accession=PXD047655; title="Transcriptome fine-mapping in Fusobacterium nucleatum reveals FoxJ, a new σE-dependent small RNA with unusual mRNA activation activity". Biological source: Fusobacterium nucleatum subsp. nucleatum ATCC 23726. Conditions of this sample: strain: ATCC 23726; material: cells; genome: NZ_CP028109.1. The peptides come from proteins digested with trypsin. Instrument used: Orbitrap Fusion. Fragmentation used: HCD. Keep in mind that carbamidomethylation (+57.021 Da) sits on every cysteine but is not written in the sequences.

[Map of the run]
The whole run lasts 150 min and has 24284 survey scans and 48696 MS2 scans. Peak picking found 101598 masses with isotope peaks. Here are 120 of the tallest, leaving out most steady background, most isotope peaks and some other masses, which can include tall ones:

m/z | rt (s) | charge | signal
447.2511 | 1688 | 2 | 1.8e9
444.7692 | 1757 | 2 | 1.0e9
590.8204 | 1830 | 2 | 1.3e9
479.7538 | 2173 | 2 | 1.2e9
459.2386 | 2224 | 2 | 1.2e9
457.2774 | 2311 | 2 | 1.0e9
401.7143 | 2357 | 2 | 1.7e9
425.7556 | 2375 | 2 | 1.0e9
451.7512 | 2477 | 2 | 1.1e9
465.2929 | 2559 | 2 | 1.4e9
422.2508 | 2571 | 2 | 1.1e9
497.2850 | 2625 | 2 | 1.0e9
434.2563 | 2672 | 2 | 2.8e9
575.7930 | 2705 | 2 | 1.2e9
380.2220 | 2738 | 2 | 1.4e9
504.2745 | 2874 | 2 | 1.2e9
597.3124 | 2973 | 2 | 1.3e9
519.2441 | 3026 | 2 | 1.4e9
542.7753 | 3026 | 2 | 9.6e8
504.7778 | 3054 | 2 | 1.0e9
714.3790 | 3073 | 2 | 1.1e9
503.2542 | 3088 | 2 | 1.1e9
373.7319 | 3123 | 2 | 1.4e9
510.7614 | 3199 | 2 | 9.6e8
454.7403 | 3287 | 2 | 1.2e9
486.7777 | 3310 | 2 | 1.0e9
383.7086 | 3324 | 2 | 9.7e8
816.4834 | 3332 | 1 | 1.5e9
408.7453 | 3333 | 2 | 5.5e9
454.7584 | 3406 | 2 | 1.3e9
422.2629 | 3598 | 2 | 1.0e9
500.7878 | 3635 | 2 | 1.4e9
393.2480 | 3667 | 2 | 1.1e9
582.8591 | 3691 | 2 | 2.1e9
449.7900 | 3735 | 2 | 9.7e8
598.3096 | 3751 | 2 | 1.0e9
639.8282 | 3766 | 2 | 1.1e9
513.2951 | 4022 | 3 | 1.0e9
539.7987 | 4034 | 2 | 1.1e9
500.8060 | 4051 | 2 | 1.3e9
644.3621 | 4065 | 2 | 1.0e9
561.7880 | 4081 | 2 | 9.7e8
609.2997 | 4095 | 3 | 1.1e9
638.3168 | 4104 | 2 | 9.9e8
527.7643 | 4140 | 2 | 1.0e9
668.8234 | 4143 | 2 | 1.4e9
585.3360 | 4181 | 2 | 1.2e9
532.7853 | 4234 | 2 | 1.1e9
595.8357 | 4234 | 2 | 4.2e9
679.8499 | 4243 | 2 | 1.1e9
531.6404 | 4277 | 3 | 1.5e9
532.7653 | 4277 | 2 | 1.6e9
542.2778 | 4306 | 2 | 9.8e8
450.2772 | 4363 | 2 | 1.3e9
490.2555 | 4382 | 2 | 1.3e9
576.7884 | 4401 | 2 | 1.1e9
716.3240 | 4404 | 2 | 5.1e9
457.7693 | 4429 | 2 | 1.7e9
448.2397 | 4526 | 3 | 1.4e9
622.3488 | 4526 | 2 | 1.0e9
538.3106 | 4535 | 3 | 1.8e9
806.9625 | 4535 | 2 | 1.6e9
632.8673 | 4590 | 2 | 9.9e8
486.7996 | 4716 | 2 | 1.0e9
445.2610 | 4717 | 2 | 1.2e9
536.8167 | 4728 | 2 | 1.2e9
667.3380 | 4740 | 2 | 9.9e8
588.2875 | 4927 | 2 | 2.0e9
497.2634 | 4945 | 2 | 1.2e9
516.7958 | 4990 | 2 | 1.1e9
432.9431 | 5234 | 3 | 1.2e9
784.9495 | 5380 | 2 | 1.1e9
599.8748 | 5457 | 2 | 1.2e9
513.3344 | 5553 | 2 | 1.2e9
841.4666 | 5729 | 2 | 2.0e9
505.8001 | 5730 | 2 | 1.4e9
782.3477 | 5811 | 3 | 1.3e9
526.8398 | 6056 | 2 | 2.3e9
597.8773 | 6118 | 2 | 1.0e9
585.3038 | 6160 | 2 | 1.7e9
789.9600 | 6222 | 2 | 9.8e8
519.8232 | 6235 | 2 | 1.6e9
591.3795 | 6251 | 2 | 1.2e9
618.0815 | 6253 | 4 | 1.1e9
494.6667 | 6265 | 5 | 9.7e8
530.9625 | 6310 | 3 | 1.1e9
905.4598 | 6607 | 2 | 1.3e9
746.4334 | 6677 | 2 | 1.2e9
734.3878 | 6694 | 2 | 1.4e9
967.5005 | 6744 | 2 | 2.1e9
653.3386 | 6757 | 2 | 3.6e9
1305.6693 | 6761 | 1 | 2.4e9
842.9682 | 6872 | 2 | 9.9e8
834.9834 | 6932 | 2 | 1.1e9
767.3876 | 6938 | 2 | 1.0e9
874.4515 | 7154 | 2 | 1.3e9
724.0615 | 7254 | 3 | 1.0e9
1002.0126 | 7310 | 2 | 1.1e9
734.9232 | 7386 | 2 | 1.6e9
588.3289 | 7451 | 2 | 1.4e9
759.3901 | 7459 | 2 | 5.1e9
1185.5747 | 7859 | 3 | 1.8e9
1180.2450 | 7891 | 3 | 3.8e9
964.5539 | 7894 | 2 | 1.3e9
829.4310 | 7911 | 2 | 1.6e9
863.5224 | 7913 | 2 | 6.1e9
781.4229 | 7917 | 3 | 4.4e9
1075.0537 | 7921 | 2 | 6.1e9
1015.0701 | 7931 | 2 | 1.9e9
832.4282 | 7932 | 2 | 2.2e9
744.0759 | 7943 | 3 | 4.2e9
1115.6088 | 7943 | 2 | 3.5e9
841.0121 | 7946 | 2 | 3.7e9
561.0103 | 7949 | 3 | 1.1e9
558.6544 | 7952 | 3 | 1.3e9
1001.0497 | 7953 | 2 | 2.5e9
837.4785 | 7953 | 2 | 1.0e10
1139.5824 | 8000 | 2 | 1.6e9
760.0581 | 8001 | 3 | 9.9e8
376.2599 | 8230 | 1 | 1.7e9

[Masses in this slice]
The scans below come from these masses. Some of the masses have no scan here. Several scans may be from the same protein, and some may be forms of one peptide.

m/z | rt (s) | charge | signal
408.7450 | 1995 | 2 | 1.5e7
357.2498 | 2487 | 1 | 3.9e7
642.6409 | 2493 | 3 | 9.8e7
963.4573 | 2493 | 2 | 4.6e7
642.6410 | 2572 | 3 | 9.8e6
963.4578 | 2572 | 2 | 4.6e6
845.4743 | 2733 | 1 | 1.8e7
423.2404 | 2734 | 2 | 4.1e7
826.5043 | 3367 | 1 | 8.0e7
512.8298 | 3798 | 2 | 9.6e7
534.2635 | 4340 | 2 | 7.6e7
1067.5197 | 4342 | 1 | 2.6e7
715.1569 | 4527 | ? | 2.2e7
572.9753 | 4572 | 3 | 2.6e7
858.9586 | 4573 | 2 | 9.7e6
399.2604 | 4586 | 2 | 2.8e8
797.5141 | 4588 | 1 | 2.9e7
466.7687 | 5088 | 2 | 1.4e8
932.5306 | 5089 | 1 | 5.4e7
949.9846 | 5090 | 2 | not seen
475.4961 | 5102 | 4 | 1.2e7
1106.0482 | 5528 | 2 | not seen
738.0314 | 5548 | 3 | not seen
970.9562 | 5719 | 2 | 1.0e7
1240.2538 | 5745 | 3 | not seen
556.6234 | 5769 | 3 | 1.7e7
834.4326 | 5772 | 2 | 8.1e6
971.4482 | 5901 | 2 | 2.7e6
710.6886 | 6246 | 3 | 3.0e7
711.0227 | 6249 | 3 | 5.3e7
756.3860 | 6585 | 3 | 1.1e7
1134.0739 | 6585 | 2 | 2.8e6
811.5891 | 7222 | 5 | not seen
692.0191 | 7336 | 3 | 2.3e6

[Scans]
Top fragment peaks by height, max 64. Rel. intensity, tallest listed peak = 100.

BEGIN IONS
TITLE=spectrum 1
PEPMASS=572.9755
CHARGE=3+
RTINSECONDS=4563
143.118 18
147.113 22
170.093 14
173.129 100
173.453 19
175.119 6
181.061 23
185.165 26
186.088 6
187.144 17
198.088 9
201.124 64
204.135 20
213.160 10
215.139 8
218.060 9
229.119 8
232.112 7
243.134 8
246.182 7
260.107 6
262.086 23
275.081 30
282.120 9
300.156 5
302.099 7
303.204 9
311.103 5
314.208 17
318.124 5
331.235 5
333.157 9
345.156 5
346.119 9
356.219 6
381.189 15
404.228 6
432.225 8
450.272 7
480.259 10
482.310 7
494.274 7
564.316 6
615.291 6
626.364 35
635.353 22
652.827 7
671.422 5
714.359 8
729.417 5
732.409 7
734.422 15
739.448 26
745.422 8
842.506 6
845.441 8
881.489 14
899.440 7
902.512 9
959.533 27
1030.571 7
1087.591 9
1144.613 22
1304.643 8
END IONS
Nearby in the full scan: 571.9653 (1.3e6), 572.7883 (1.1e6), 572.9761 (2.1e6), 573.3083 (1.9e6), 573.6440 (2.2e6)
Proposed sequence: SILVCGGAGYIGSHVVK (0.99)
Peaks accounted for: 147.113 (y1), 173.129 (y3^2), 185.165 (LV-CO internal), 186.088 (GGA internal), 201.124 (b2), 213.160 (LV internal), 218.060 (CG internal), 232.112 (VC-CO internal), 246.182 (y2), 260.107 (VC internal), 275.081 (CGG internal), 282.120 (GSH internal), 314.208 (b3), 346.119 (CGGA internal), 381.189 (GSHV internal), 482.310 (y4), 626.364 (y6), 652.827 (y13^2), 739.448 (y7), 902.512 (y8), 959.533 (y9), 1030.571 (y10), 1087.591 (y11), 1144.613 (y12), 1304.643 (y13)

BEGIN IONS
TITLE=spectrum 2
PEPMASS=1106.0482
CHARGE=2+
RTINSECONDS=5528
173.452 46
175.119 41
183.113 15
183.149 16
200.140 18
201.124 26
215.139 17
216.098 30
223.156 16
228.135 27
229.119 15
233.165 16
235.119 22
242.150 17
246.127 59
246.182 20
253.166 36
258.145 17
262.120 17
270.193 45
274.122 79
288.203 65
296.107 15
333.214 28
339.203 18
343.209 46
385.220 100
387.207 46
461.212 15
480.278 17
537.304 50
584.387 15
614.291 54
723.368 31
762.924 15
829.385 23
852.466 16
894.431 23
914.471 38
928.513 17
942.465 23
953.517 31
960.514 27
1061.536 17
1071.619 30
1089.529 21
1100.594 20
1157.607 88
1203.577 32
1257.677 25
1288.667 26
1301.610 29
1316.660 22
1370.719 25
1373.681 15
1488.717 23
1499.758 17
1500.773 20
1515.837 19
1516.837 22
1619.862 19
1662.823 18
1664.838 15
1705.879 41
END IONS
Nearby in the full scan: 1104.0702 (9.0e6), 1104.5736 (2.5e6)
Proposed sequence: LRDGGDSQIFNLGNGEGFSVK as its M+1 isotope (0.98)
Peaks accounted for: 246.182 (y2), 253.166 (b2-NH3), 270.193 (b2), 333.214 (y3), 385.220 (b3), 480.278 (y4), 537.304 (y5), 614.291 (b6), 723.368 (y7), 829.385 (b8), 894.431 (y9), 914.471 (a9), 942.465 (b9), 1061.536 (a10), 1089.529 (b10), 1203.577 (b11), 1288.667 (a12), 1316.660 (b12), 1373.681 (b13)

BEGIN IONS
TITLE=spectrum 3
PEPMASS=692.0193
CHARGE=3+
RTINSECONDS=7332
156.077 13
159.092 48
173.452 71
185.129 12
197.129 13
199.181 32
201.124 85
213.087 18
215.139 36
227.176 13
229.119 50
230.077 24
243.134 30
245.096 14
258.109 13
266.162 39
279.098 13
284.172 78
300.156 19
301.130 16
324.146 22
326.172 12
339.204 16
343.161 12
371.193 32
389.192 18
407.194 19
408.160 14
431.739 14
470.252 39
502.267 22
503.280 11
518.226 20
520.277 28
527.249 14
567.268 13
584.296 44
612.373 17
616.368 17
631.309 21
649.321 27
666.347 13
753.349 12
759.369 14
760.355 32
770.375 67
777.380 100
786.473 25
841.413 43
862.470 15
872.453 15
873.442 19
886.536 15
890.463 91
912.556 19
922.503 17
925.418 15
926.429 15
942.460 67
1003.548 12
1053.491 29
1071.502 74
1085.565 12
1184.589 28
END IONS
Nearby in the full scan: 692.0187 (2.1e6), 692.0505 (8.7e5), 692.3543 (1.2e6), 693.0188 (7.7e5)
Proposed sequence: YDKLEQIIETAWNWHK (0.99)
Peaks accounted for: 159.092 (imm. W), 199.181 (II-CO internal), 215.139 (LE-CO internal), 227.176 (II internal), 243.134 (LE internal), 258.109 (EQ internal), 266.162 (y2-H2O), 279.098 (b2), 284.172 (y2), 301.130 (WN internal), 324.146 (WH internal), 371.193 (LEQ internal), 389.192 (b6^2), 407.194 (b3), 470.252 (y3), 520.277 (b4), 527.249 (y8-H2O^2), 567.268 (y4-NH3), 584.296 (y4), 631.309 (b5-H2O), 649.321 (b5), 753.349 (y5-NH3), 759.369 (b6-H2O), 760.355 (b6-NH3), 770.375 (y5), 777.380 (b6), 841.413 (y6), 862.470 (a7), 872.453 (b7-H2O), 873.442 (b7-NH3), 890.463 (b7), 942.460 (y7), 1003.548 (b8), 1053.491 (y8-H2O), 1071.502 (y8), 1184.589 (y9)

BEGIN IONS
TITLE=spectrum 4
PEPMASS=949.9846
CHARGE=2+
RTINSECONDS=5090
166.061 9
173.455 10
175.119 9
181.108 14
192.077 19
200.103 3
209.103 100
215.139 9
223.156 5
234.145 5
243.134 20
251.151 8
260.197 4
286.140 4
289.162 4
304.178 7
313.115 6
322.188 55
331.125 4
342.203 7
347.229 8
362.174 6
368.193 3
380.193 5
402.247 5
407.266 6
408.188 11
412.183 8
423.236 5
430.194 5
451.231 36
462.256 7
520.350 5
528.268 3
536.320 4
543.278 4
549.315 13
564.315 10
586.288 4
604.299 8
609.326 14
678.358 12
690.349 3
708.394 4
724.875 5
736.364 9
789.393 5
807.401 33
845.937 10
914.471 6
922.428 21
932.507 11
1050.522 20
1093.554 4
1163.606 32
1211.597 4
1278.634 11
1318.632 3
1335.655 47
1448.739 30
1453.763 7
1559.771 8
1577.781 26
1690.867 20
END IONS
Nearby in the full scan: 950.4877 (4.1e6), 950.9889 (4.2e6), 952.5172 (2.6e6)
Proposed sequence: AHLELGDLKDEEFLNR (0.99)
Peaks accounted for: 175.119 (y1), 181.108 (a2), 209.103 (b2), 215.139 (LE-CO internal), 223.156 (HL-CO internal), 243.134 (LE internal), 251.151 (HL internal), 286.140 (LGD internal), 289.162 (y2), 304.178 (b3-H2O), 322.188 (b3), 380.193 (HLE internal), 402.247 (y3), 423.236 (a4), 451.231 (b4), 536.320 (a5), 549.315 (y4), 564.315 (b5), 678.358 (y5), 724.875 (y12^2), 736.364 (b7), 789.393 (y13^2), 807.401 (y6), 845.937 (y14^2), 914.471 (y15^2), 922.428 (y7), 1050.522 (y8), 1163.606 (y9), 1278.634 (y10), 1318.632 (y11-NH3), 1335.655 (y11), 1448.739 (y12), 1559.771 (y13-H2O), 1577.781 (y13), 1690.867 (y14)

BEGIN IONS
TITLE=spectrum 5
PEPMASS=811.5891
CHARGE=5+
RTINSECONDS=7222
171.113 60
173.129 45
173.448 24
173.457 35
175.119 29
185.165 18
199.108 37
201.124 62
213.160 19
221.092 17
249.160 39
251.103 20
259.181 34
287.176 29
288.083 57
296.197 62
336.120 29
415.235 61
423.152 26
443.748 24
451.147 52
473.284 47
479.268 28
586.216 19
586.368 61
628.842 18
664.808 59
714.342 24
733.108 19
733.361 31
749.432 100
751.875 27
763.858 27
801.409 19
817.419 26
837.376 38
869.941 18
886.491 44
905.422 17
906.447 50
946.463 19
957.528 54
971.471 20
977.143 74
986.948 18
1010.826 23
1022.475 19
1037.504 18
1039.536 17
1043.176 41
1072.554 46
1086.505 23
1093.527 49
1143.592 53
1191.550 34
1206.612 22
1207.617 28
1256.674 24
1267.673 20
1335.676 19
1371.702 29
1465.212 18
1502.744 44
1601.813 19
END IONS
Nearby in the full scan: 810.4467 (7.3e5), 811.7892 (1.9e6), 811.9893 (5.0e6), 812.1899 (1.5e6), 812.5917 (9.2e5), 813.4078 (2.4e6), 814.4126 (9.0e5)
Proposed sequence: ISIYGDDYPTPDGTCIRDYIHVMDLADAHYLALNR (0.99)
Peaks accounted for: 171.113 (PT-CO internal), 173.129 (a2), 175.119 (y1), 199.108 (PT internal), 201.124 (b2), 221.092 (YG internal), 288.083 (GDD internal), 296.197 (b3-H2O), 336.120 (YGD internal), 443.748 (y7^2), 451.147 (YGDD internal), 473.284 (y4), 479.268 (y8^2), 586.368 (y5), 628.842 (y11^2), 749.432 (y6), 751.875 (y13^2), 801.409 (y14^2), 869.941 (y15^2), 886.491 (y7), 906.447 (y23^3), 957.528 (y8), 977.143 (y25^3), 1010.826 (y26^3), 1043.176 (y27^3), 1072.554 (y9), 1143.592 (y10), 1256.674 (y11), 1371.702 (y12), 1465.212 (y25^2), 1502.744 (y13), 1601.813 (y14)

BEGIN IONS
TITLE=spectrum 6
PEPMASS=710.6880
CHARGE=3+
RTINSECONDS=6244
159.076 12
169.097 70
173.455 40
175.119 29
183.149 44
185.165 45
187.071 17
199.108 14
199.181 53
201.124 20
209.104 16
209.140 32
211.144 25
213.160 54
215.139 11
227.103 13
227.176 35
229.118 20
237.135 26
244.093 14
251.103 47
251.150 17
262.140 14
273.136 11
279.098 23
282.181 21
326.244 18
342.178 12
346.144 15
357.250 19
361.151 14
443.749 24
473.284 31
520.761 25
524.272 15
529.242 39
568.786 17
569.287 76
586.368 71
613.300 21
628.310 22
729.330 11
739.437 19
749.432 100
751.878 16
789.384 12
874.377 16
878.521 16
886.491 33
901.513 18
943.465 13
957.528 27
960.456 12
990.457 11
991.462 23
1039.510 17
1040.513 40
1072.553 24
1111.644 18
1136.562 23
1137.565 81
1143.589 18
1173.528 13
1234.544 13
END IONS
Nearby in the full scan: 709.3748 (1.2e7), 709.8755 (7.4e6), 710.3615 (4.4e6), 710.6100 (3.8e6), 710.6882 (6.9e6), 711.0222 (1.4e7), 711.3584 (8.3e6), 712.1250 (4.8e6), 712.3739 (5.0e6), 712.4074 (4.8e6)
Against scan 5, this peptide measures about 1923.87 Da lighter. Recurring here: that scan's y5, y6, y7, y7^2, y8, y9, y10 and y13^2.
Proposed sequence: DYIHVMDLADAHYLALNR (0.99)
Peaks accounted for: 175.119 (y1), 251.103 (a2), 279.098 (b2), 346.144 (VMD internal), 443.749 (y7^2), 473.284 (y4), 529.242 (b4), 586.368 (y5), 628.310 (b5), 749.432 (y6), 751.878 (y13^2), 874.377 (b7), 886.491 (y7), 957.528 (y8), 1072.553 (y9), 1143.589 (y10), 1173.528 (b10)
Likely co-fragmented peptide: APIPPTLDFGFDK [z=2] - 169.097 (b2), 262.140 (y2), 282.181 (b3), 613.300 (y5), 1039.510 (y9), 1136.562 (y10)

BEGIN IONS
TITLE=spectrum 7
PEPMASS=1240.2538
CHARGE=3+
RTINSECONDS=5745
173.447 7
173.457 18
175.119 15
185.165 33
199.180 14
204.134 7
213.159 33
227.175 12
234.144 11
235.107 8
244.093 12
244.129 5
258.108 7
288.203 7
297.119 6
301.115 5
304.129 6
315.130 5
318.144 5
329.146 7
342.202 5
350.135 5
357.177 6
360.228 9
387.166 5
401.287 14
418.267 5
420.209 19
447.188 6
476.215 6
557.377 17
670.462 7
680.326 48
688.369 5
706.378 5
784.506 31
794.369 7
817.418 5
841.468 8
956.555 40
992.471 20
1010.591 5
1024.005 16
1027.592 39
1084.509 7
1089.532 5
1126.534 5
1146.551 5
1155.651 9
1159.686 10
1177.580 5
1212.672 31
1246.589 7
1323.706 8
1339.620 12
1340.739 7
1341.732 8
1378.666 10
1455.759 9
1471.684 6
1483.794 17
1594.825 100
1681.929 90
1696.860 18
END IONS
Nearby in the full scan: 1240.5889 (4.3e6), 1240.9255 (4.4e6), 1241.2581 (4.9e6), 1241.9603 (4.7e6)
Proposed sequence: IVFSSTAATYGEAENMPILETDRTEPTNPYGESK (0.90)
Peaks accounted for: 185.165 (a2), 213.159 (b2), 234.144 (y2), 244.129 (TAA internal), 258.108 (GEA internal), 297.119 (AEN-H2O internal), 315.130 (AEN internal), 318.144 (PYG internal), 350.135 (YGE internal), 360.228 (b3), 420.209 (y4), 447.188 (PYGE internal), 476.215 (TNPY internal), 680.326 (y6), 688.369 (b7-H2O), 706.378 (b7), 794.369 (y7), 992.471 (y9), 1024.005 (y18^2), 1089.532 (y19^2), 1146.551 (y20^2), 1246.589 (y22^2), 1339.620 (y24^2), 1378.666 (y12), 1471.684 (y26^2)

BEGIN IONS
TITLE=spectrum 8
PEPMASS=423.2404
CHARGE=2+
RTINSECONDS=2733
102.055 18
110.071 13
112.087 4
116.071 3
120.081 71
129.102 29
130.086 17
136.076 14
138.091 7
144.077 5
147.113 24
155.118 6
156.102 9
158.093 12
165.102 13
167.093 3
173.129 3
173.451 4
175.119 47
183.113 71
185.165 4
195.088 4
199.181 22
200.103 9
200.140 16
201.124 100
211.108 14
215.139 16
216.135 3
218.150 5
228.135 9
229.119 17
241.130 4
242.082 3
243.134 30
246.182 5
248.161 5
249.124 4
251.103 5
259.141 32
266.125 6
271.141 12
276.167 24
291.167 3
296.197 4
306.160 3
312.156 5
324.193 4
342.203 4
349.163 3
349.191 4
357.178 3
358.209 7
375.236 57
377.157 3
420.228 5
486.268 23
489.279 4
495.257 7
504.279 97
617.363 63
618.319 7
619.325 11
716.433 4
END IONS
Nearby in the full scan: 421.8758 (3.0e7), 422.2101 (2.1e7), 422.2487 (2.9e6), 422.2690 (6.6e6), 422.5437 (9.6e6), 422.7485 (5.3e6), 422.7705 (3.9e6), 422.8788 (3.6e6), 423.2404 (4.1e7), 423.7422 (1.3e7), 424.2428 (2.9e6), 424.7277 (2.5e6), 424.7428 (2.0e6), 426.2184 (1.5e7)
Proposed sequence: EVIEVTR (0.99)
Peaks accounted for: 102.055 (a1), 112.087 (imm. R-NH3), 158.093 (y1-NH3), 175.119 (y1), 201.124 (a2), 211.108 (b2-H2O), 215.139 (IE-CO internal), 229.119 (b2), 243.134 (IE internal), 259.141 (y2-NH3), 276.167 (y2), 324.193 (b3-H2O), 342.203 (b3), 358.209 (y3-NH3), 375.236 (y3), 486.268 (y4-H2O), 504.279 (y4), 617.363 (y5), 716.433 (y6)

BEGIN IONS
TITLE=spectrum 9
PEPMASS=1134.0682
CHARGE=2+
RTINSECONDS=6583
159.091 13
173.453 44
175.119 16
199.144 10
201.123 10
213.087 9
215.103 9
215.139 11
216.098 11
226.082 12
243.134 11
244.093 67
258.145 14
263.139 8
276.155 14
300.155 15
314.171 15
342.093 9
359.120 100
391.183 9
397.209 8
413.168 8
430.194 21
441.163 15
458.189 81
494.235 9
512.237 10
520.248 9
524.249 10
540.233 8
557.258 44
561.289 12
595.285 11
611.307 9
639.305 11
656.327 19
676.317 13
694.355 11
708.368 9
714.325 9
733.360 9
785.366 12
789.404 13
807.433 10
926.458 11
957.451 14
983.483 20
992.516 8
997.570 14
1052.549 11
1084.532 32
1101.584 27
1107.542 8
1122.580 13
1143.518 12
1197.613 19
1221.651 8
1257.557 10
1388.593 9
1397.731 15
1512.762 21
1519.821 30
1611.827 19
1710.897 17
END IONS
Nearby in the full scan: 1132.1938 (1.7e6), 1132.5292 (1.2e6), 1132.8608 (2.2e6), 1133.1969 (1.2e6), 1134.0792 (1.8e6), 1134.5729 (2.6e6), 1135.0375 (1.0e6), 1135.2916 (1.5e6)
Proposed sequence: NEDVVVVDSLITGHIDAVDEK (0.90)
Peaks accounted for: 199.144 (VV internal), 201.123 (SL internal), 215.103 (DV internal), 215.139 (IT internal), 216.098 (a2), 226.082 (b2-H2O), 244.093 (b2), 258.145 (y2-H2O), 276.155 (y2), 300.155 (IDA internal), 314.171 (DVV internal), 342.093 (b3-NH3), 359.120 (b3), 391.183 (y3), 430.194 (a4), 441.163 (b4-NH3), 458.189 (b4), 540.233 (b5-NH3), 557.258 (b5), 561.289 (y5), 639.305 (b6-NH3), 656.327 (b6), 676.317 (y6), 789.404 (y7), 926.458 (y8), 957.451 (b9), 983.483 (y9), 1084.532 (y10), 1197.613 (y11), 1397.731 (y13), 1512.762 (y14), 1611.827 (y15), 1710.897 (y16)

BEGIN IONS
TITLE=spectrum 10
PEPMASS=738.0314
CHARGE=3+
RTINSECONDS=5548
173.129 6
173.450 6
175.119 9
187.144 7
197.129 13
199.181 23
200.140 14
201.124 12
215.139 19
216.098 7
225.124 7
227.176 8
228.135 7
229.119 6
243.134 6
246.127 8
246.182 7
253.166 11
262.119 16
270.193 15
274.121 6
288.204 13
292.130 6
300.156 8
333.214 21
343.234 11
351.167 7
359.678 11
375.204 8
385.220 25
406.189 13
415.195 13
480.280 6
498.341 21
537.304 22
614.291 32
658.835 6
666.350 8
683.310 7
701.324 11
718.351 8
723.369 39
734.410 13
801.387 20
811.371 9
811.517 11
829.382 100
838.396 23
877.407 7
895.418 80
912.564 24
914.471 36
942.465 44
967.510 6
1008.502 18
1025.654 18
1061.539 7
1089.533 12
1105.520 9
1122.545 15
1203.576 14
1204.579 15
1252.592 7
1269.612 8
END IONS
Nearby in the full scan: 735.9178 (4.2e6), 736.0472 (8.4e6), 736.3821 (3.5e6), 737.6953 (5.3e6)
Proposed sequence: LRDGGDSQIFNLGN(+0.98)GEGFSVK as its M+1 isotope (0.90)
Peaks accounted for: 200.140 (NL-CO internal), 216.098 (SQ internal), 228.135 (NL internal), 246.182 (y2), 253.166 (b2-NH3), 262.119 (FN internal), 270.193 (b2), 274.121 (GFS-H2O internal), 292.130 (GFS internal), 333.214 (y3), 351.167 (b7^2), 375.204 (IFN internal), 385.220 (b3), 406.189 (b8-H2O^2), 415.195 (b8^2), 480.280 (y4), 537.304 (y5), 614.291 (b6), 658.835 (b12^2), 666.350 (y6), 683.310 (b7-H2O), 701.324 (b7), 723.369 (y7), 801.387 (a8), 811.371 (b8-H2O), 829.382 (b8), 838.396 (y8), 877.407 (y9-H2O), 895.418 (y9), 914.471 (a9), 942.465 (b9), 1008.502 (y10), 1061.539 (a10), 1089.533 (b10), 1105.520 (y11-NH3), 1122.545 (y11), 1203.576 (b11), 1204.579 (b11 M+1), 1252.592 (y12-NH3), 1269.612 (y12)

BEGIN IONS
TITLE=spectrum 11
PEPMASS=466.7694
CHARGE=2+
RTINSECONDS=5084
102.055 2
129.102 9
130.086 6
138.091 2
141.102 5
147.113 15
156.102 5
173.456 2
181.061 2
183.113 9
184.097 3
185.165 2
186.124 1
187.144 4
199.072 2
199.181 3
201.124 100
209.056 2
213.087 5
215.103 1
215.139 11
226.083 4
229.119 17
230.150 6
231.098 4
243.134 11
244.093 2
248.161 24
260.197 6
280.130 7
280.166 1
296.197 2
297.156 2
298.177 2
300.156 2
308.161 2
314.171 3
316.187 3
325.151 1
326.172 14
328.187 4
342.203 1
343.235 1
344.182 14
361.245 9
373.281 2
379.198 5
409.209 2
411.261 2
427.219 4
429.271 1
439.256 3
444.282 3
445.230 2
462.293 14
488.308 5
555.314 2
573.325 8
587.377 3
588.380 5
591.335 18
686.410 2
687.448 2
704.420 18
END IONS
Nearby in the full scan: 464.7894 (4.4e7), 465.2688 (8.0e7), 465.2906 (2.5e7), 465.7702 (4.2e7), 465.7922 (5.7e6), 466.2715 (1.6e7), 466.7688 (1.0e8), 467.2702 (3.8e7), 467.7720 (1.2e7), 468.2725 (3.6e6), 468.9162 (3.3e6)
Proposed sequence: DLIETLTK (0.99)
Peaks accounted for: 102.055 (imm. E), 129.102 (y1-H2O), 130.086 (y1-NH3), 147.113 (y1), 187.144 (TL-CO internal), 201.124 (a2), 213.087 (ET-H2O internal), 215.139 (TL internal), 229.119 (b2), 230.150 (y2-H2O), 231.098 (ET internal), 243.134 (IE internal), 248.161 (y2), 298.177 (TLT-H2O internal), 316.187 (TLT internal), 326.172 (IET-H2O internal), 342.203 (b3), 343.235 (y3-H2O), 344.182 (IET internal), 361.245 (y3), 444.282 (y4-H2O), 445.230 (ETLT internal), 462.293 (y4), 573.325 (y5-H2O), 591.335 (y5), 686.410 (y6-H2O), 704.420 (y6)

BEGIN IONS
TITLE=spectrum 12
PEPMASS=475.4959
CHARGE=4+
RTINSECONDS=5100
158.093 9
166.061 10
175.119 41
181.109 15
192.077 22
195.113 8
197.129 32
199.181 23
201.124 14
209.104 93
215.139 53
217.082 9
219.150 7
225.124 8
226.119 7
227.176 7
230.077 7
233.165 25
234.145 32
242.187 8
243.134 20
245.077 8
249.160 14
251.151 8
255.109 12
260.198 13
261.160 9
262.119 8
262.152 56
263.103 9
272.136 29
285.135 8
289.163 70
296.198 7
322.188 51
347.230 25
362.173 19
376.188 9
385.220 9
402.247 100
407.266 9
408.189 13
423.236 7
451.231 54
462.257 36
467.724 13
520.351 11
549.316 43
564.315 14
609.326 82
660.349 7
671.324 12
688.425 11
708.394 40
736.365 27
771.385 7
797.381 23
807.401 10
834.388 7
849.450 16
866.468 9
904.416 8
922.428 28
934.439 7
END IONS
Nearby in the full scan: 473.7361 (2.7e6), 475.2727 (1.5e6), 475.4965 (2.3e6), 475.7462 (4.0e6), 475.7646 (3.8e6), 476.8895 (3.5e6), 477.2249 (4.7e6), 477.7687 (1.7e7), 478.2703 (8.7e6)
The same neutral mass as scan 4, in a different charge state and at about the same time. The peaks in common include scan 4's b5, b7, y1, y2, y3, y4, y6 and y7.
Proposed sequence: AHLELGDLKDEEFLNR (0.99)
Peaks accounted for: 158.093 (y1-NH3), 175.119 (y1), 181.109 (a2), 209.104 (b2), 217.082 (DE-CO internal), 226.119 (b4^2), 233.165 (FL-CO internal), 242.187 (LK internal), 245.077 (DE internal), 251.151 (HL internal), 261.160 (FL internal), 272.136 (y2-NH3), 289.163 (y2), 322.188 (b3), 385.220 (y3-NH3), 402.247 (y3), 423.236 (a4), 451.231 (b4), 549.316 (y4), 564.315 (b5), 660.349 (y5-H2O), 736.365 (b7), 807.401 (y6), 849.450 (b8), 904.416 (y7-H2O), 922.428 (y7)
Likely co-fragmented peptide: ELVFDLSK [z=2] - 234.145 (y2), 243.134 (b2), 347.230 (y3), 462.257 (y4), 609.326 (y5), 708.394 (y6)

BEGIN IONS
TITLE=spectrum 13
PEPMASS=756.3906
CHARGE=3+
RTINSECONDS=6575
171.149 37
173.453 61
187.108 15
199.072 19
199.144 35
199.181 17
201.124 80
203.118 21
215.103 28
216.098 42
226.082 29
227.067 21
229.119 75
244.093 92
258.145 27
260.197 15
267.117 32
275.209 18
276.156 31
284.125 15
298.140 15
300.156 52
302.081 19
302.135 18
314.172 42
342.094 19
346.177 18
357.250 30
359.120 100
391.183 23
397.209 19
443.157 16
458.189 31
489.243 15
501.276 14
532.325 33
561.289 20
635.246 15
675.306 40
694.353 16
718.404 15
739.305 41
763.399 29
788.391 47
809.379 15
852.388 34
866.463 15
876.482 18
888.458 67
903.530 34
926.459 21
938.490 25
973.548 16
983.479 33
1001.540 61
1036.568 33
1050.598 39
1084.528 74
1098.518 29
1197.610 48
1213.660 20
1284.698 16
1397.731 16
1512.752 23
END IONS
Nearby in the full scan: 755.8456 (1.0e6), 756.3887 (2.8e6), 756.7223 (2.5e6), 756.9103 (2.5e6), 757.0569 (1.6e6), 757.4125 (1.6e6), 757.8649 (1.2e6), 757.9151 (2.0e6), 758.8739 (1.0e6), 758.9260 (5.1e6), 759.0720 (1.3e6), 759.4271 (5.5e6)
The same neutral mass as scan 9, in a different charge state and at about the same time. The peaks in common include scan 9's y3, y5, y8, y9, y10, y11, y13 and y14.
Proposed sequence: NEDVVVVDSLITGHIDAVDEK (0.90)
Peaks accounted for: 216.098 (a2), 226.082 (b2-H2O), 227.067 (b2-NH3), 244.093 (b2), 258.145 (y2-H2O), 276.156 (y2), 284.125 (VDS-H2O internal), 300.156 (IDA internal), 302.135 (VDS internal), 314.172 (DVV internal), 342.094 (b3-NH3), 359.120 (b3), 391.183 (y3), 458.189 (b4), 561.289 (y5), 926.459 (y8), 983.479 (y9), 1084.528 (y10), 1197.610 (y11), 1397.731 (y13), 1512.752 (y14)
Likely co-fragmented peptide: LATECGYWPIFR [z=2] - 532.325 (y4), 718.404 (y5), 938.490 (y7), 1098.518 (y8)

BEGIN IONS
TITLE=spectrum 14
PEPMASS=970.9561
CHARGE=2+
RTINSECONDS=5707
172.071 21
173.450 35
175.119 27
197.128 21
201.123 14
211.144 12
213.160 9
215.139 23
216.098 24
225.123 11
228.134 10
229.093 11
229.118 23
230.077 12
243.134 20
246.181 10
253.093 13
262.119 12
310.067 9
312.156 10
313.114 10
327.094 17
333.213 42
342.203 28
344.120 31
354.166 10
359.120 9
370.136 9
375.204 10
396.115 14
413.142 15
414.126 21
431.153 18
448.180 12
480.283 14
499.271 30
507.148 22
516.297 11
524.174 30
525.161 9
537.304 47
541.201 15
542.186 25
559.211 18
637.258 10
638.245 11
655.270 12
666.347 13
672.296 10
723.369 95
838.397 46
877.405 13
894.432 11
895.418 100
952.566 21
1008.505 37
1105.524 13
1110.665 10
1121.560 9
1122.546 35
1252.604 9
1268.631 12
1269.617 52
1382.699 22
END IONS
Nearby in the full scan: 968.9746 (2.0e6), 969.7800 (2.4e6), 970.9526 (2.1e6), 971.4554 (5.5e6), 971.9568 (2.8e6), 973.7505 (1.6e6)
Proposed sequence: NGGDSQIFNLGNGEGFSVK as its M+1 isotope (0.90)
Peaks accounted for: 172.071 (b2), 229.093 (b3), 230.077 (GGD internal), 246.181 (y2), 327.094 (b4-NH3), 333.213 (y3), 344.120 (b4), 375.204 (IFN internal), 413.142 (b5-H2O), 414.126 (b5-NH3), 431.153 (b5), 480.283 (y4), 537.304 (y5), 541.201 (b6-H2O), 542.186 (b6-NH3), 559.211 (b6), 655.270 (b7-NH3), 666.347 (y6), 672.296 (b7), 723.369 (y7), 877.405 (y9-NH3), 894.432 (y9), 1121.560 (y11), 1268.631 (y12)

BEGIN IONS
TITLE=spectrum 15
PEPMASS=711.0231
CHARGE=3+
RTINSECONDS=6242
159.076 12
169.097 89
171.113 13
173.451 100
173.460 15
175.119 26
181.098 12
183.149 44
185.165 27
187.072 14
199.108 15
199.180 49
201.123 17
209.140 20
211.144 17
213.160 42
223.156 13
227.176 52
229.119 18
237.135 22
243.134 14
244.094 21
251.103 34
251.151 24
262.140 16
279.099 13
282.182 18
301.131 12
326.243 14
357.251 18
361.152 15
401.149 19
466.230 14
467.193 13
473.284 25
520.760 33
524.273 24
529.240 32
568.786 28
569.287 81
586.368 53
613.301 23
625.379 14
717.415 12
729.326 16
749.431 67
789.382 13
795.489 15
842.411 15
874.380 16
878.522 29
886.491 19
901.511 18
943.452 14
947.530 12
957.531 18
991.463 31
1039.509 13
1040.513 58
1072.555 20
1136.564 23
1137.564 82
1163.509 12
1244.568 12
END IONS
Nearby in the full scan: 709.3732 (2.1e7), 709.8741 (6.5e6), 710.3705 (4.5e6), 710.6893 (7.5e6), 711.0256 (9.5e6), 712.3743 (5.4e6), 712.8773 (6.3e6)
Proposed sequence: DYIHVMDLADAHYLALNR as its M+1 isotope (0.99)
Peaks accounted for: 175.119 (y1), 251.103 (a2), 279.099 (b2), 473.284 (y4), 529.240 (b4), 586.368 (y5), 749.431 (y6), 874.380 (b7), 886.491 (y7), 957.531 (y8), 1072.555 (y9), 1244.568 (b11)

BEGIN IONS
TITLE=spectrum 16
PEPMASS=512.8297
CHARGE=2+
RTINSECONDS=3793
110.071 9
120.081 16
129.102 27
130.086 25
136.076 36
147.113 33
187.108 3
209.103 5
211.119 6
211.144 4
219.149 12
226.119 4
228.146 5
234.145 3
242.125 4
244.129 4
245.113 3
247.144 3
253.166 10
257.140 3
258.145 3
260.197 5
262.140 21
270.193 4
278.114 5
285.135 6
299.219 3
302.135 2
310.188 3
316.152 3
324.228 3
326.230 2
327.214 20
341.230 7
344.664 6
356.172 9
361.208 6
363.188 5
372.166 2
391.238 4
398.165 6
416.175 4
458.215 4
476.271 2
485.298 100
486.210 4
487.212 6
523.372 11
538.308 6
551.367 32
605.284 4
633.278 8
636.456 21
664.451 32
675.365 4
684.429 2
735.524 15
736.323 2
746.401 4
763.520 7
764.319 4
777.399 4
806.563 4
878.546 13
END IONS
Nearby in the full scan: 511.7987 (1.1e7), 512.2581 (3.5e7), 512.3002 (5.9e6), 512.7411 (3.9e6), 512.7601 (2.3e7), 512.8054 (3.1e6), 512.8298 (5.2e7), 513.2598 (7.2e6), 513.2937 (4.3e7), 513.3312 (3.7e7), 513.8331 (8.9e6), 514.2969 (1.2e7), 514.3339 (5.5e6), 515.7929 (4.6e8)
Proposed sequence: ARIPIIVDK (0.99)
Peaks accounted for: 129.102 (y1-H2O), 130.086 (y1-NH3), 147.113 (y1), 211.119 (b2-NH3), 228.146 (b2), 244.129 (y2-H2O), 245.113 (y2-NH3), 262.140 (y2), 324.228 (IPI internal), 341.230 (b3), 361.208 (y3), 523.372 (a5), 551.367 (b5), 636.456 (a6), 664.451 (b6), 684.429 (y6), 735.524 (a7), 763.520 (b7), 878.546 (b8)
Likely co-fragmented peptide: GGYAHFMIK [z=2] - 260.197 (y2), 278.114 (b3), 391.238 (y3), 486.210 (b5), 538.308 (y4), 633.278 (b6), 675.365 (y5), 746.401 (y6), 764.319 (b7)

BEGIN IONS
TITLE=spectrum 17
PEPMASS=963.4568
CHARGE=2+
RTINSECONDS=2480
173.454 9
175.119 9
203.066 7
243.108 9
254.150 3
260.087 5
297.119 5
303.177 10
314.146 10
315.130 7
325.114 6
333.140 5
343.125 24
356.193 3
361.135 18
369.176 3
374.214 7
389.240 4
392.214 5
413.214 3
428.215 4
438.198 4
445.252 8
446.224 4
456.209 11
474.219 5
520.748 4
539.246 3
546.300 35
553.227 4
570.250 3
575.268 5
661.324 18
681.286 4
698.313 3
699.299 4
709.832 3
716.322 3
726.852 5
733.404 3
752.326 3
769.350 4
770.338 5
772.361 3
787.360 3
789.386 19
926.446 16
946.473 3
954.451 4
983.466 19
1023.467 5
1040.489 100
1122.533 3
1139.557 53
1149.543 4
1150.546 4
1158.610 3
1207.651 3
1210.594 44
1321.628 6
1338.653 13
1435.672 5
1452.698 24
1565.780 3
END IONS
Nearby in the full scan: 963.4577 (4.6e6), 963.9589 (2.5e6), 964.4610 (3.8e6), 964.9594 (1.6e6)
Proposed sequence: SDGTINQAVGGHQDTAAGAR (0.99)
Peaks accounted for: 175.119 (y1), 203.066 (b2), 243.108 (NQ internal), 260.087 (b3), 303.177 (y3), 314.146 (NQA internal), 333.140 (a4), 343.125 (b4-H2O), 356.193 (INQ internal), 361.135 (b4), 374.214 (y4), 413.214 (NQAV internal), 445.252 (y5), 446.224 (a5), 456.209 (b5-H2O), 474.219 (b5), 520.748 (y11^2), 546.300 (y6), 570.250 (b6-H2O), 661.324 (y7), 698.313 (b7-H2O), 699.299 (b7-NH3), 716.322 (b7), 726.852 (y15^2), 769.350 (b8-H2O), 770.338 (b8-NH3), 772.361 (y8-NH3), 787.360 (b8), 789.386 (y8), 926.446 (y9), 954.451 (precursor-H2O^2), 983.466 (y10), 1023.467 (y11-NH3), 1040.489 (y11), 1122.533 (y12-NH3), 1139.557 (y12), 1210.594 (y13), 1321.628 (y14-NH3), 1338.653 (y14), 1435.672 (y15-NH3), 1452.698 (y15), 1565.780 (y16)

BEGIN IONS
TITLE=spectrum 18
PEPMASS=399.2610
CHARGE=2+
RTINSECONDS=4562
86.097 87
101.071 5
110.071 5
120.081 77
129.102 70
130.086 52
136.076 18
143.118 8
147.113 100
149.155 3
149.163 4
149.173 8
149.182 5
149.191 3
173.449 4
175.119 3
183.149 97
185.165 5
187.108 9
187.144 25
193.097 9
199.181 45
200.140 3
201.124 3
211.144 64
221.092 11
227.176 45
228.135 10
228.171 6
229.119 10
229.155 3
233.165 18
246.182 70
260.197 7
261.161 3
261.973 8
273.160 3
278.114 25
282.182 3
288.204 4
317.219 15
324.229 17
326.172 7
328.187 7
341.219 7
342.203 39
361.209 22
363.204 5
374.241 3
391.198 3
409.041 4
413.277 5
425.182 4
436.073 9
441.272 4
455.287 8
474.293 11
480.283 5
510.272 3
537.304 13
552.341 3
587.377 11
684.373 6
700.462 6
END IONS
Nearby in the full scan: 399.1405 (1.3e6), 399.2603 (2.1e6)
Proposed sequence: PLLIDVK (0.90)
Peaks accounted for: 86.097 (imm. L/I), 129.102 (y1-H2O), 130.086 (y1-NH3), 147.113 (y1), 183.149 (a2), 199.181 (LL-CO internal), 201.124 (ID-CO internal), 211.144 (b2), 227.176 (LL internal), 228.171 (y2-H2O), 229.119 (ID internal), 229.155 (y2-NH3), 246.182 (y2), 324.229 (b3), 328.187 (IDV internal), 342.203 (LID internal), 361.209 (y3), 441.272 (LIDV internal), 455.287 (LLID internal), 474.293 (y4), 552.341 (b5), 587.377 (y5), 700.462 (y6)

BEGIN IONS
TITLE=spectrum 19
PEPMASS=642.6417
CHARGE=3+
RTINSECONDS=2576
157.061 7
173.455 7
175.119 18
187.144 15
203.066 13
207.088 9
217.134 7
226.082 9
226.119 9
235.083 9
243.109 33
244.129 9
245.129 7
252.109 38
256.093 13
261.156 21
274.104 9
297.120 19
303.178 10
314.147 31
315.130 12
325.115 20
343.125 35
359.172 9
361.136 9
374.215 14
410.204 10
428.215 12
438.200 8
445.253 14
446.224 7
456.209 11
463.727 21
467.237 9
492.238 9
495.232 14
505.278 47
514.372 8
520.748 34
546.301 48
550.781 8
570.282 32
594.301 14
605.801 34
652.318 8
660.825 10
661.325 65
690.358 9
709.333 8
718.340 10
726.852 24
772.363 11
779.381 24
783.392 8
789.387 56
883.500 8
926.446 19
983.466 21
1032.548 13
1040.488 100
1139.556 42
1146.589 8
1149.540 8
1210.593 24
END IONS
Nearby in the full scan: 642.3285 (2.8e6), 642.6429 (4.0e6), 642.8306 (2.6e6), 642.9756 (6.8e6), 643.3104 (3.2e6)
Same neutral mass as scan 17, in a different charge state, but 2 min later. Shared peaks include scan 17's y8, y9, y10, y11, y11^2, y12, y13 and y15^2.
Proposed sequence: SDGTINQAVGGHQDTAAGAR (0.99)
Peaks accounted for: 175.119 (y1), 203.066 (b2), 226.119 (TAA-H2O internal), 243.109 (NQ internal), 244.129 (TAA internal), 252.109 (GGH internal), 256.093 (DGT-H2O internal), 274.104 (DGT internal), 303.178 (y3), 314.147 (NQA internal), 343.125 (b4-H2O), 361.136 (b4), 374.215 (y4), 445.253 (y5), 456.209 (b5-H2O), 463.727 (y9^2), 492.238 (y10^2), 520.748 (y11^2), 546.301 (y6), 570.282 (y12^2), 605.801 (y13^2), 660.825 (y14-H2O^2), 661.325 (y7), 718.340 (y15-NH3^2), 726.852 (y15^2), 772.363 (y8-NH3), 783.392 (y16^2), 789.387 (y8), 926.446 (y9), 983.466 (y10), 1040.488 (y11), 1139.556 (y12), 1210.593 (y13)

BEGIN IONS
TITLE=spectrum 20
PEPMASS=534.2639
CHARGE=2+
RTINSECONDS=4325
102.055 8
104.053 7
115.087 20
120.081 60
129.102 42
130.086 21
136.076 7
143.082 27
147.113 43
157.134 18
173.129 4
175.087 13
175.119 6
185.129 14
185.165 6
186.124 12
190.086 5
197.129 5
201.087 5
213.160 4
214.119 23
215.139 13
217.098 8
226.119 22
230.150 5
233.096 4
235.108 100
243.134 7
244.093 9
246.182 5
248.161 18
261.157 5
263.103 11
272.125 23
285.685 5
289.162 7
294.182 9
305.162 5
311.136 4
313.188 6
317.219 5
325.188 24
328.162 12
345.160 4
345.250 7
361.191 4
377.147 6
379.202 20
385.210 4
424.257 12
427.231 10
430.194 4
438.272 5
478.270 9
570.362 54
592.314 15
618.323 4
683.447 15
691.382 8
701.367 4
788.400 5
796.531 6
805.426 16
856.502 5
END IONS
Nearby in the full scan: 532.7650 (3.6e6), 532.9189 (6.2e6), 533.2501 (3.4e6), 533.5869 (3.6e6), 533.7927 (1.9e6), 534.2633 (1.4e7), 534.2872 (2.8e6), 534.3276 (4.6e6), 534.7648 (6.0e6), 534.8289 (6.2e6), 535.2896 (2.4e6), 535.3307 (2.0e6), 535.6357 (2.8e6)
Proposed sequence: DFNVNVMTK (0.99)
Peaks accounted for: 104.053 (imm. M), 120.081 (imm. F), 129.102 (y1-H2O), 130.086 (y1-NH3), 147.113 (y1), 230.150 (y2-H2O), 235.108 (a2), 248.161 (y2), 263.103 (b2), 313.188 (VNV internal), 328.162 (NVN internal), 345.160 (NVM internal), 361.191 (y3-H2O), 377.147 (b3), 379.202 (y3), 427.231 (NVNV internal), 478.270 (y4), 592.314 (y5), 691.382 (y6), 788.400 (y7-NH3), 805.426 (y7)
Likely co-fragmented peptide: AAEIIPQVVK [z=2] - 143.082 (b2), 246.182 (y2), 272.125 (b3), 345.250 (y3), 385.210 (b4), 570.362 (y5), 683.447 (y6), 796.531 (y7)

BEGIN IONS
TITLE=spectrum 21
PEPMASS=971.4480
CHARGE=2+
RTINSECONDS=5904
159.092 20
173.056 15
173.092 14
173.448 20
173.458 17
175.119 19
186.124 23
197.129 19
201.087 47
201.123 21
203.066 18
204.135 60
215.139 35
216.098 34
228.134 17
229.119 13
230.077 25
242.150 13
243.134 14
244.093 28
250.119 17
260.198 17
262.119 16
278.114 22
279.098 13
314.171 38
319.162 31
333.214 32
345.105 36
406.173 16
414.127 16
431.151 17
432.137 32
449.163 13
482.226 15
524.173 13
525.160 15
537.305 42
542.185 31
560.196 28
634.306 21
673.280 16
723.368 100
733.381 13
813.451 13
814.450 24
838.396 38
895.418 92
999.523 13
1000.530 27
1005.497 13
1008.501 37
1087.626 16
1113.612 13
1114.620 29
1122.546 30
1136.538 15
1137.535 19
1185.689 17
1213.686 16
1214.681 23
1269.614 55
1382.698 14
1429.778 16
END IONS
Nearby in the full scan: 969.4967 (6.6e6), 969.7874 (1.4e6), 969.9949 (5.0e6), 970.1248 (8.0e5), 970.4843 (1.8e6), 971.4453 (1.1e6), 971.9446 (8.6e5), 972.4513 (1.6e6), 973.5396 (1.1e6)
Proposed sequence: DGGDSQIFNLGN(+0.98)GEGFSVK (0.99)
Peaks accounted for: 173.056 (b2), 230.077 (b3), 244.093 (GEG internal), 333.214 (y3), 345.105 (b4), 414.127 (b5-H2O), 432.137 (b5), 537.305 (y5), 542.185 (b6-H2O), 560.196 (b6), 673.280 (b7), 723.368 (y7), 838.396 (y8), 895.418 (y9), 1008.501 (y10), 1122.546 (y11), 1269.614 (y12), 1382.698 (y13)

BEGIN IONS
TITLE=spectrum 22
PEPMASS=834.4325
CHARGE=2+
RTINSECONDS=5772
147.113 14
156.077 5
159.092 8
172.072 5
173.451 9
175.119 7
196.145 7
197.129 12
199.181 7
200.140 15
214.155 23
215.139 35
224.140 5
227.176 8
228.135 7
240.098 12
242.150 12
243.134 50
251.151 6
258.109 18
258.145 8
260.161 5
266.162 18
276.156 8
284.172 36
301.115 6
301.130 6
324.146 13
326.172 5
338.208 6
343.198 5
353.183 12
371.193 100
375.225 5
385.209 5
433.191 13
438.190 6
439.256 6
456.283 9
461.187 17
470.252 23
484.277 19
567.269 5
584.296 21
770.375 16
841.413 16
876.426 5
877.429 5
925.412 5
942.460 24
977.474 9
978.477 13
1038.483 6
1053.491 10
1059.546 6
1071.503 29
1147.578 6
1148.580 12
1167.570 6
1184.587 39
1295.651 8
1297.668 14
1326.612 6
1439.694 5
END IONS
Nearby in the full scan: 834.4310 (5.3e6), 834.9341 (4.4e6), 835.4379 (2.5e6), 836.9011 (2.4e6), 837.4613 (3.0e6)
Against scan 3, this peptide measures about 406.19 Da lighter. The peaks in common include scan 3's y2, y3, y4, y5, y6, y7, y8 and y9. Moved by the same mass: scan 3's b5 to 243.134 (b2 here), b6 to 371.193 (b3 here), b7 to 484.277 (b4 here).
Proposed sequence: LEQIIETAWNWHK (0.99)
Peaks accounted for: 147.113 (y1), 159.092 (imm. W), 199.181 (II-CO internal), 214.155 (QI-CO internal), 215.139 (a2), 227.176 (II internal), 240.098 (EQ-H2O internal), 242.150 (QI internal), 243.134 (b2), 258.109 (EQ internal), 266.162 (y2-H2O), 284.172 (y2), 301.130 (WN internal), 324.146 (WH internal), 343.198 (a3), 353.183 (b3-H2O), 371.193 (b3), 438.190 (NWH internal), 456.283 (a4), 470.252 (y3), 484.277 (b4), 567.269 (y4-NH3), 584.296 (y4), 770.375 (y5), 841.413 (y6), 942.460 (y7), 1053.491 (y8-H2O), 1071.503 (y8), 1167.570 (y9-NH3), 1184.587 (y9), 1297.668 (y10)

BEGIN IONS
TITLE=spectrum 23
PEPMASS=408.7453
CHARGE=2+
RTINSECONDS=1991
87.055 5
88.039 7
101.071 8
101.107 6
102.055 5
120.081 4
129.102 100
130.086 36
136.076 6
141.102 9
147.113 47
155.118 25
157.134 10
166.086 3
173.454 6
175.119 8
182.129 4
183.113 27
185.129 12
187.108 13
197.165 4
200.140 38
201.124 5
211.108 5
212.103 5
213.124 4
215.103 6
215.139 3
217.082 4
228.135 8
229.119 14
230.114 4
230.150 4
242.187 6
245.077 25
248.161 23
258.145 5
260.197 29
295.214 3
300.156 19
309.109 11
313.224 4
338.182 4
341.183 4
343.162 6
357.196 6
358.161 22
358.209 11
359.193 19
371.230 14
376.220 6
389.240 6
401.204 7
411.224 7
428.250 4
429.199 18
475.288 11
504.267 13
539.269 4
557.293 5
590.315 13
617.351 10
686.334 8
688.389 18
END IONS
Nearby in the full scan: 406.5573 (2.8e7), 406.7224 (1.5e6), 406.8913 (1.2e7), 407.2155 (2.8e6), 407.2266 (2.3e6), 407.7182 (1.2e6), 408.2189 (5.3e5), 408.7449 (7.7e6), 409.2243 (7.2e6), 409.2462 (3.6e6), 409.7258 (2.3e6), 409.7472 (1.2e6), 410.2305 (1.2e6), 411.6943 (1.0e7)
Proposed sequence: KAIDELK (0.98)
Peaks accounted for: 88.039 (imm. D), 101.107 (a1), 102.055 (imm. E), 129.102 (y1-H2O), 130.086 (y1-NH3), 147.113 (y1), 182.129 (b2-H2O), 183.113 (b2-NH3), 200.140 (b2), 242.187 (y2-H2O), 260.197 (y2), 295.214 (b3-H2O), 300.156 (AID internal), 313.224 (b3), 358.161 (IDE internal), 371.230 (y3-H2O), 389.240 (y3), 411.224 (b4-NH3), 428.250 (b4), 429.199 (AIDE internal), 504.267 (y4), 557.293 (b5), 617.351 (y5), 688.389 (y6)
Likely co-fragmented peptide: NLDVQTK [z=2] - 228.135 (b2), 248.161 (y2), 343.162 (b3), 376.220 (y3), 475.288 (y4), 590.315 (y5)

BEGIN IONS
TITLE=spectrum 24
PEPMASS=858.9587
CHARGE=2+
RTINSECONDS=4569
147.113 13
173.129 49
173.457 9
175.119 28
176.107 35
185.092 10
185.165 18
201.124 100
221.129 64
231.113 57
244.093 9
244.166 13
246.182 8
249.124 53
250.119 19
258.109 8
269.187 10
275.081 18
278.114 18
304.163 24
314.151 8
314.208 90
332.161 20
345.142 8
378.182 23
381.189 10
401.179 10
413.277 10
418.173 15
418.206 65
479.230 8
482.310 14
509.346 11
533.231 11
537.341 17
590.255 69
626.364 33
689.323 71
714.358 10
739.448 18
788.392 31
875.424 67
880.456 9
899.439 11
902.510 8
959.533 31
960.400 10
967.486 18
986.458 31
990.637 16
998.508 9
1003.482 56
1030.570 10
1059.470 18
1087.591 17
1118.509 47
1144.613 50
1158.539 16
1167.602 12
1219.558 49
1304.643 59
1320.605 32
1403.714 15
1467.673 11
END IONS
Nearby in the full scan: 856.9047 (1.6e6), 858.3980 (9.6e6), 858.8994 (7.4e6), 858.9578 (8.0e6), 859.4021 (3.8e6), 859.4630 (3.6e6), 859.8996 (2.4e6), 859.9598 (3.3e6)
Same neutral mass as scan 1, at another charge and at about the same time. Recurring here: that scan's y6, y7, y8, y9, y10, y11, y12 and y13.
Proposed sequence: SILVCGGAGYIGSHVVK (0.99)
Peaks accounted for: 147.113 (y1), 173.129 (a2), 201.124 (b2), 246.182 (y2), 275.081 (CGG internal), 314.208 (b3), 381.189 (GSHV internal), 413.277 (b4), 482.310 (y4), 626.364 (y6), 739.448 (y7), 902.510 (y8), 959.533 (y9), 1030.570 (y10), 1087.591 (y11), 1144.613 (y12), 1304.643 (y13), 1403.714 (y14)
Likely co-fragmented peptide: FTFTTDQSVVGDNER [z=2] - 175.119 (y1), 249.124 (b2), 304.163 (y2), 418.206 (y3), 533.231 (y4), 590.255 (y5), 689.323 (y6), 788.392 (y7), 875.424 (y8), 1003.482 (y9), 1118.509 (y10), 1219.558 (y11), 1320.605 (y12), 1467.673 (y13)

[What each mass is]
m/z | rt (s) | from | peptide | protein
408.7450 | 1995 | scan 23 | KAIDELK | galE
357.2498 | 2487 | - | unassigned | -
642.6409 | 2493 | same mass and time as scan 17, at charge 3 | SDGTINQAVGGHQDTAAGAR | citF
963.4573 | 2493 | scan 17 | SDGTINQAVGGHQDTAAGAR | citF
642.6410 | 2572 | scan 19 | SDGTINQAVGGHQDTAAGAR | citF
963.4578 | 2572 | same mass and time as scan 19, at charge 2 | SDGTINQAVGGHQDTAAGAR | citF
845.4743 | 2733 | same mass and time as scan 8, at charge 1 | EVIEVTR | galE
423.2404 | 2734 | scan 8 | EVIEVTR | galE
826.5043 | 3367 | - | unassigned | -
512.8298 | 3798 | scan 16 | ARIPIIVDK | citF
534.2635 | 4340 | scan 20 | DFNVNVMTK | citF
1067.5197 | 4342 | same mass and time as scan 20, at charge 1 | DFNVNVMTK | citF
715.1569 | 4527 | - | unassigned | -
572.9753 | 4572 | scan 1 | SILVCGGAGYIGSHVVK | galE
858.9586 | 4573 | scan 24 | SILVCGGAGYIGSHVVK | galE
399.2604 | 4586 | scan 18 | PLLIDVK | -
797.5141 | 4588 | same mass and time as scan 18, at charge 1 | PLLIDVK | -
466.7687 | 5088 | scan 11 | DLIETLTK | citF
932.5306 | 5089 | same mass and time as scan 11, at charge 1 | DLIETLTK | citF
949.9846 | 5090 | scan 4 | AHLELGDLKDEEFLNR | galE
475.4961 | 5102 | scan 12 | AHLELGDLKDEEFLNR | galE
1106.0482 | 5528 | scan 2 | LRDGGDSQIFNLGNGEGFSVK as its M+1 isotope | galE (or a close relative)
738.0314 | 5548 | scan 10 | LRDGGDSQIFNLGN(+0.98)GEGFSVK as its M+1 isotope | galE (or a close relative)
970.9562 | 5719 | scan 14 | NGGDSQIFNLGNGEGFSVK as its M+1 isotope | -
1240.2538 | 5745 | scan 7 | IVFSSTAATYGEAENMPILETDRTEPTNPYGESK | galE
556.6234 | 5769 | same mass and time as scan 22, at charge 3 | LEQIIETAWNWHK | galE
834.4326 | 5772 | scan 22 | LEQIIETAWNWHK | galE
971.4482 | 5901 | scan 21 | DGGDSQIFNLGN(+0.98)GEGFSVK | galE (or a close relative)
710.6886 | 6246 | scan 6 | DYIHVMDLADAHYLALNR | galE
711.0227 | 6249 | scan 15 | DYIHVMDLADAHYLALNR as its M+1 isotope | galE
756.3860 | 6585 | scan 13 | NEDVVVVDSLITGHIDAVDEK | galE
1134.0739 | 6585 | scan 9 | NEDVVVVDSLITGHIDAVDEK | galE
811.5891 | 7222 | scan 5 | ISIYGDDYPTPDGTCIRDYIHVMDLADAHYLALNR | galE
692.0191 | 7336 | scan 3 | YDKLEQIIETAWNWHK | galE

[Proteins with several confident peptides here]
- Scans 1, 2, 3, 4, 5, 6, 7, 8, 9, 10, 12, 13, 15, 21, 22, 23 and 24: 12 peptides of UDP-glucose 4-epimerase (galE, D5RCY1). These scans cover residues 2-18, 24-60, 112-145, 205-267, 295-301 and 306-321 of its 329 residues. 2 of the peptides could also come from a close relative.
- Scans 11, 16, 17, 19 and 20: 4 peptides of Citrate lyase alpha chain (citF, D5RB15). These scans cover residues 383-411, 422-430 and 458-465 of its 516 residues.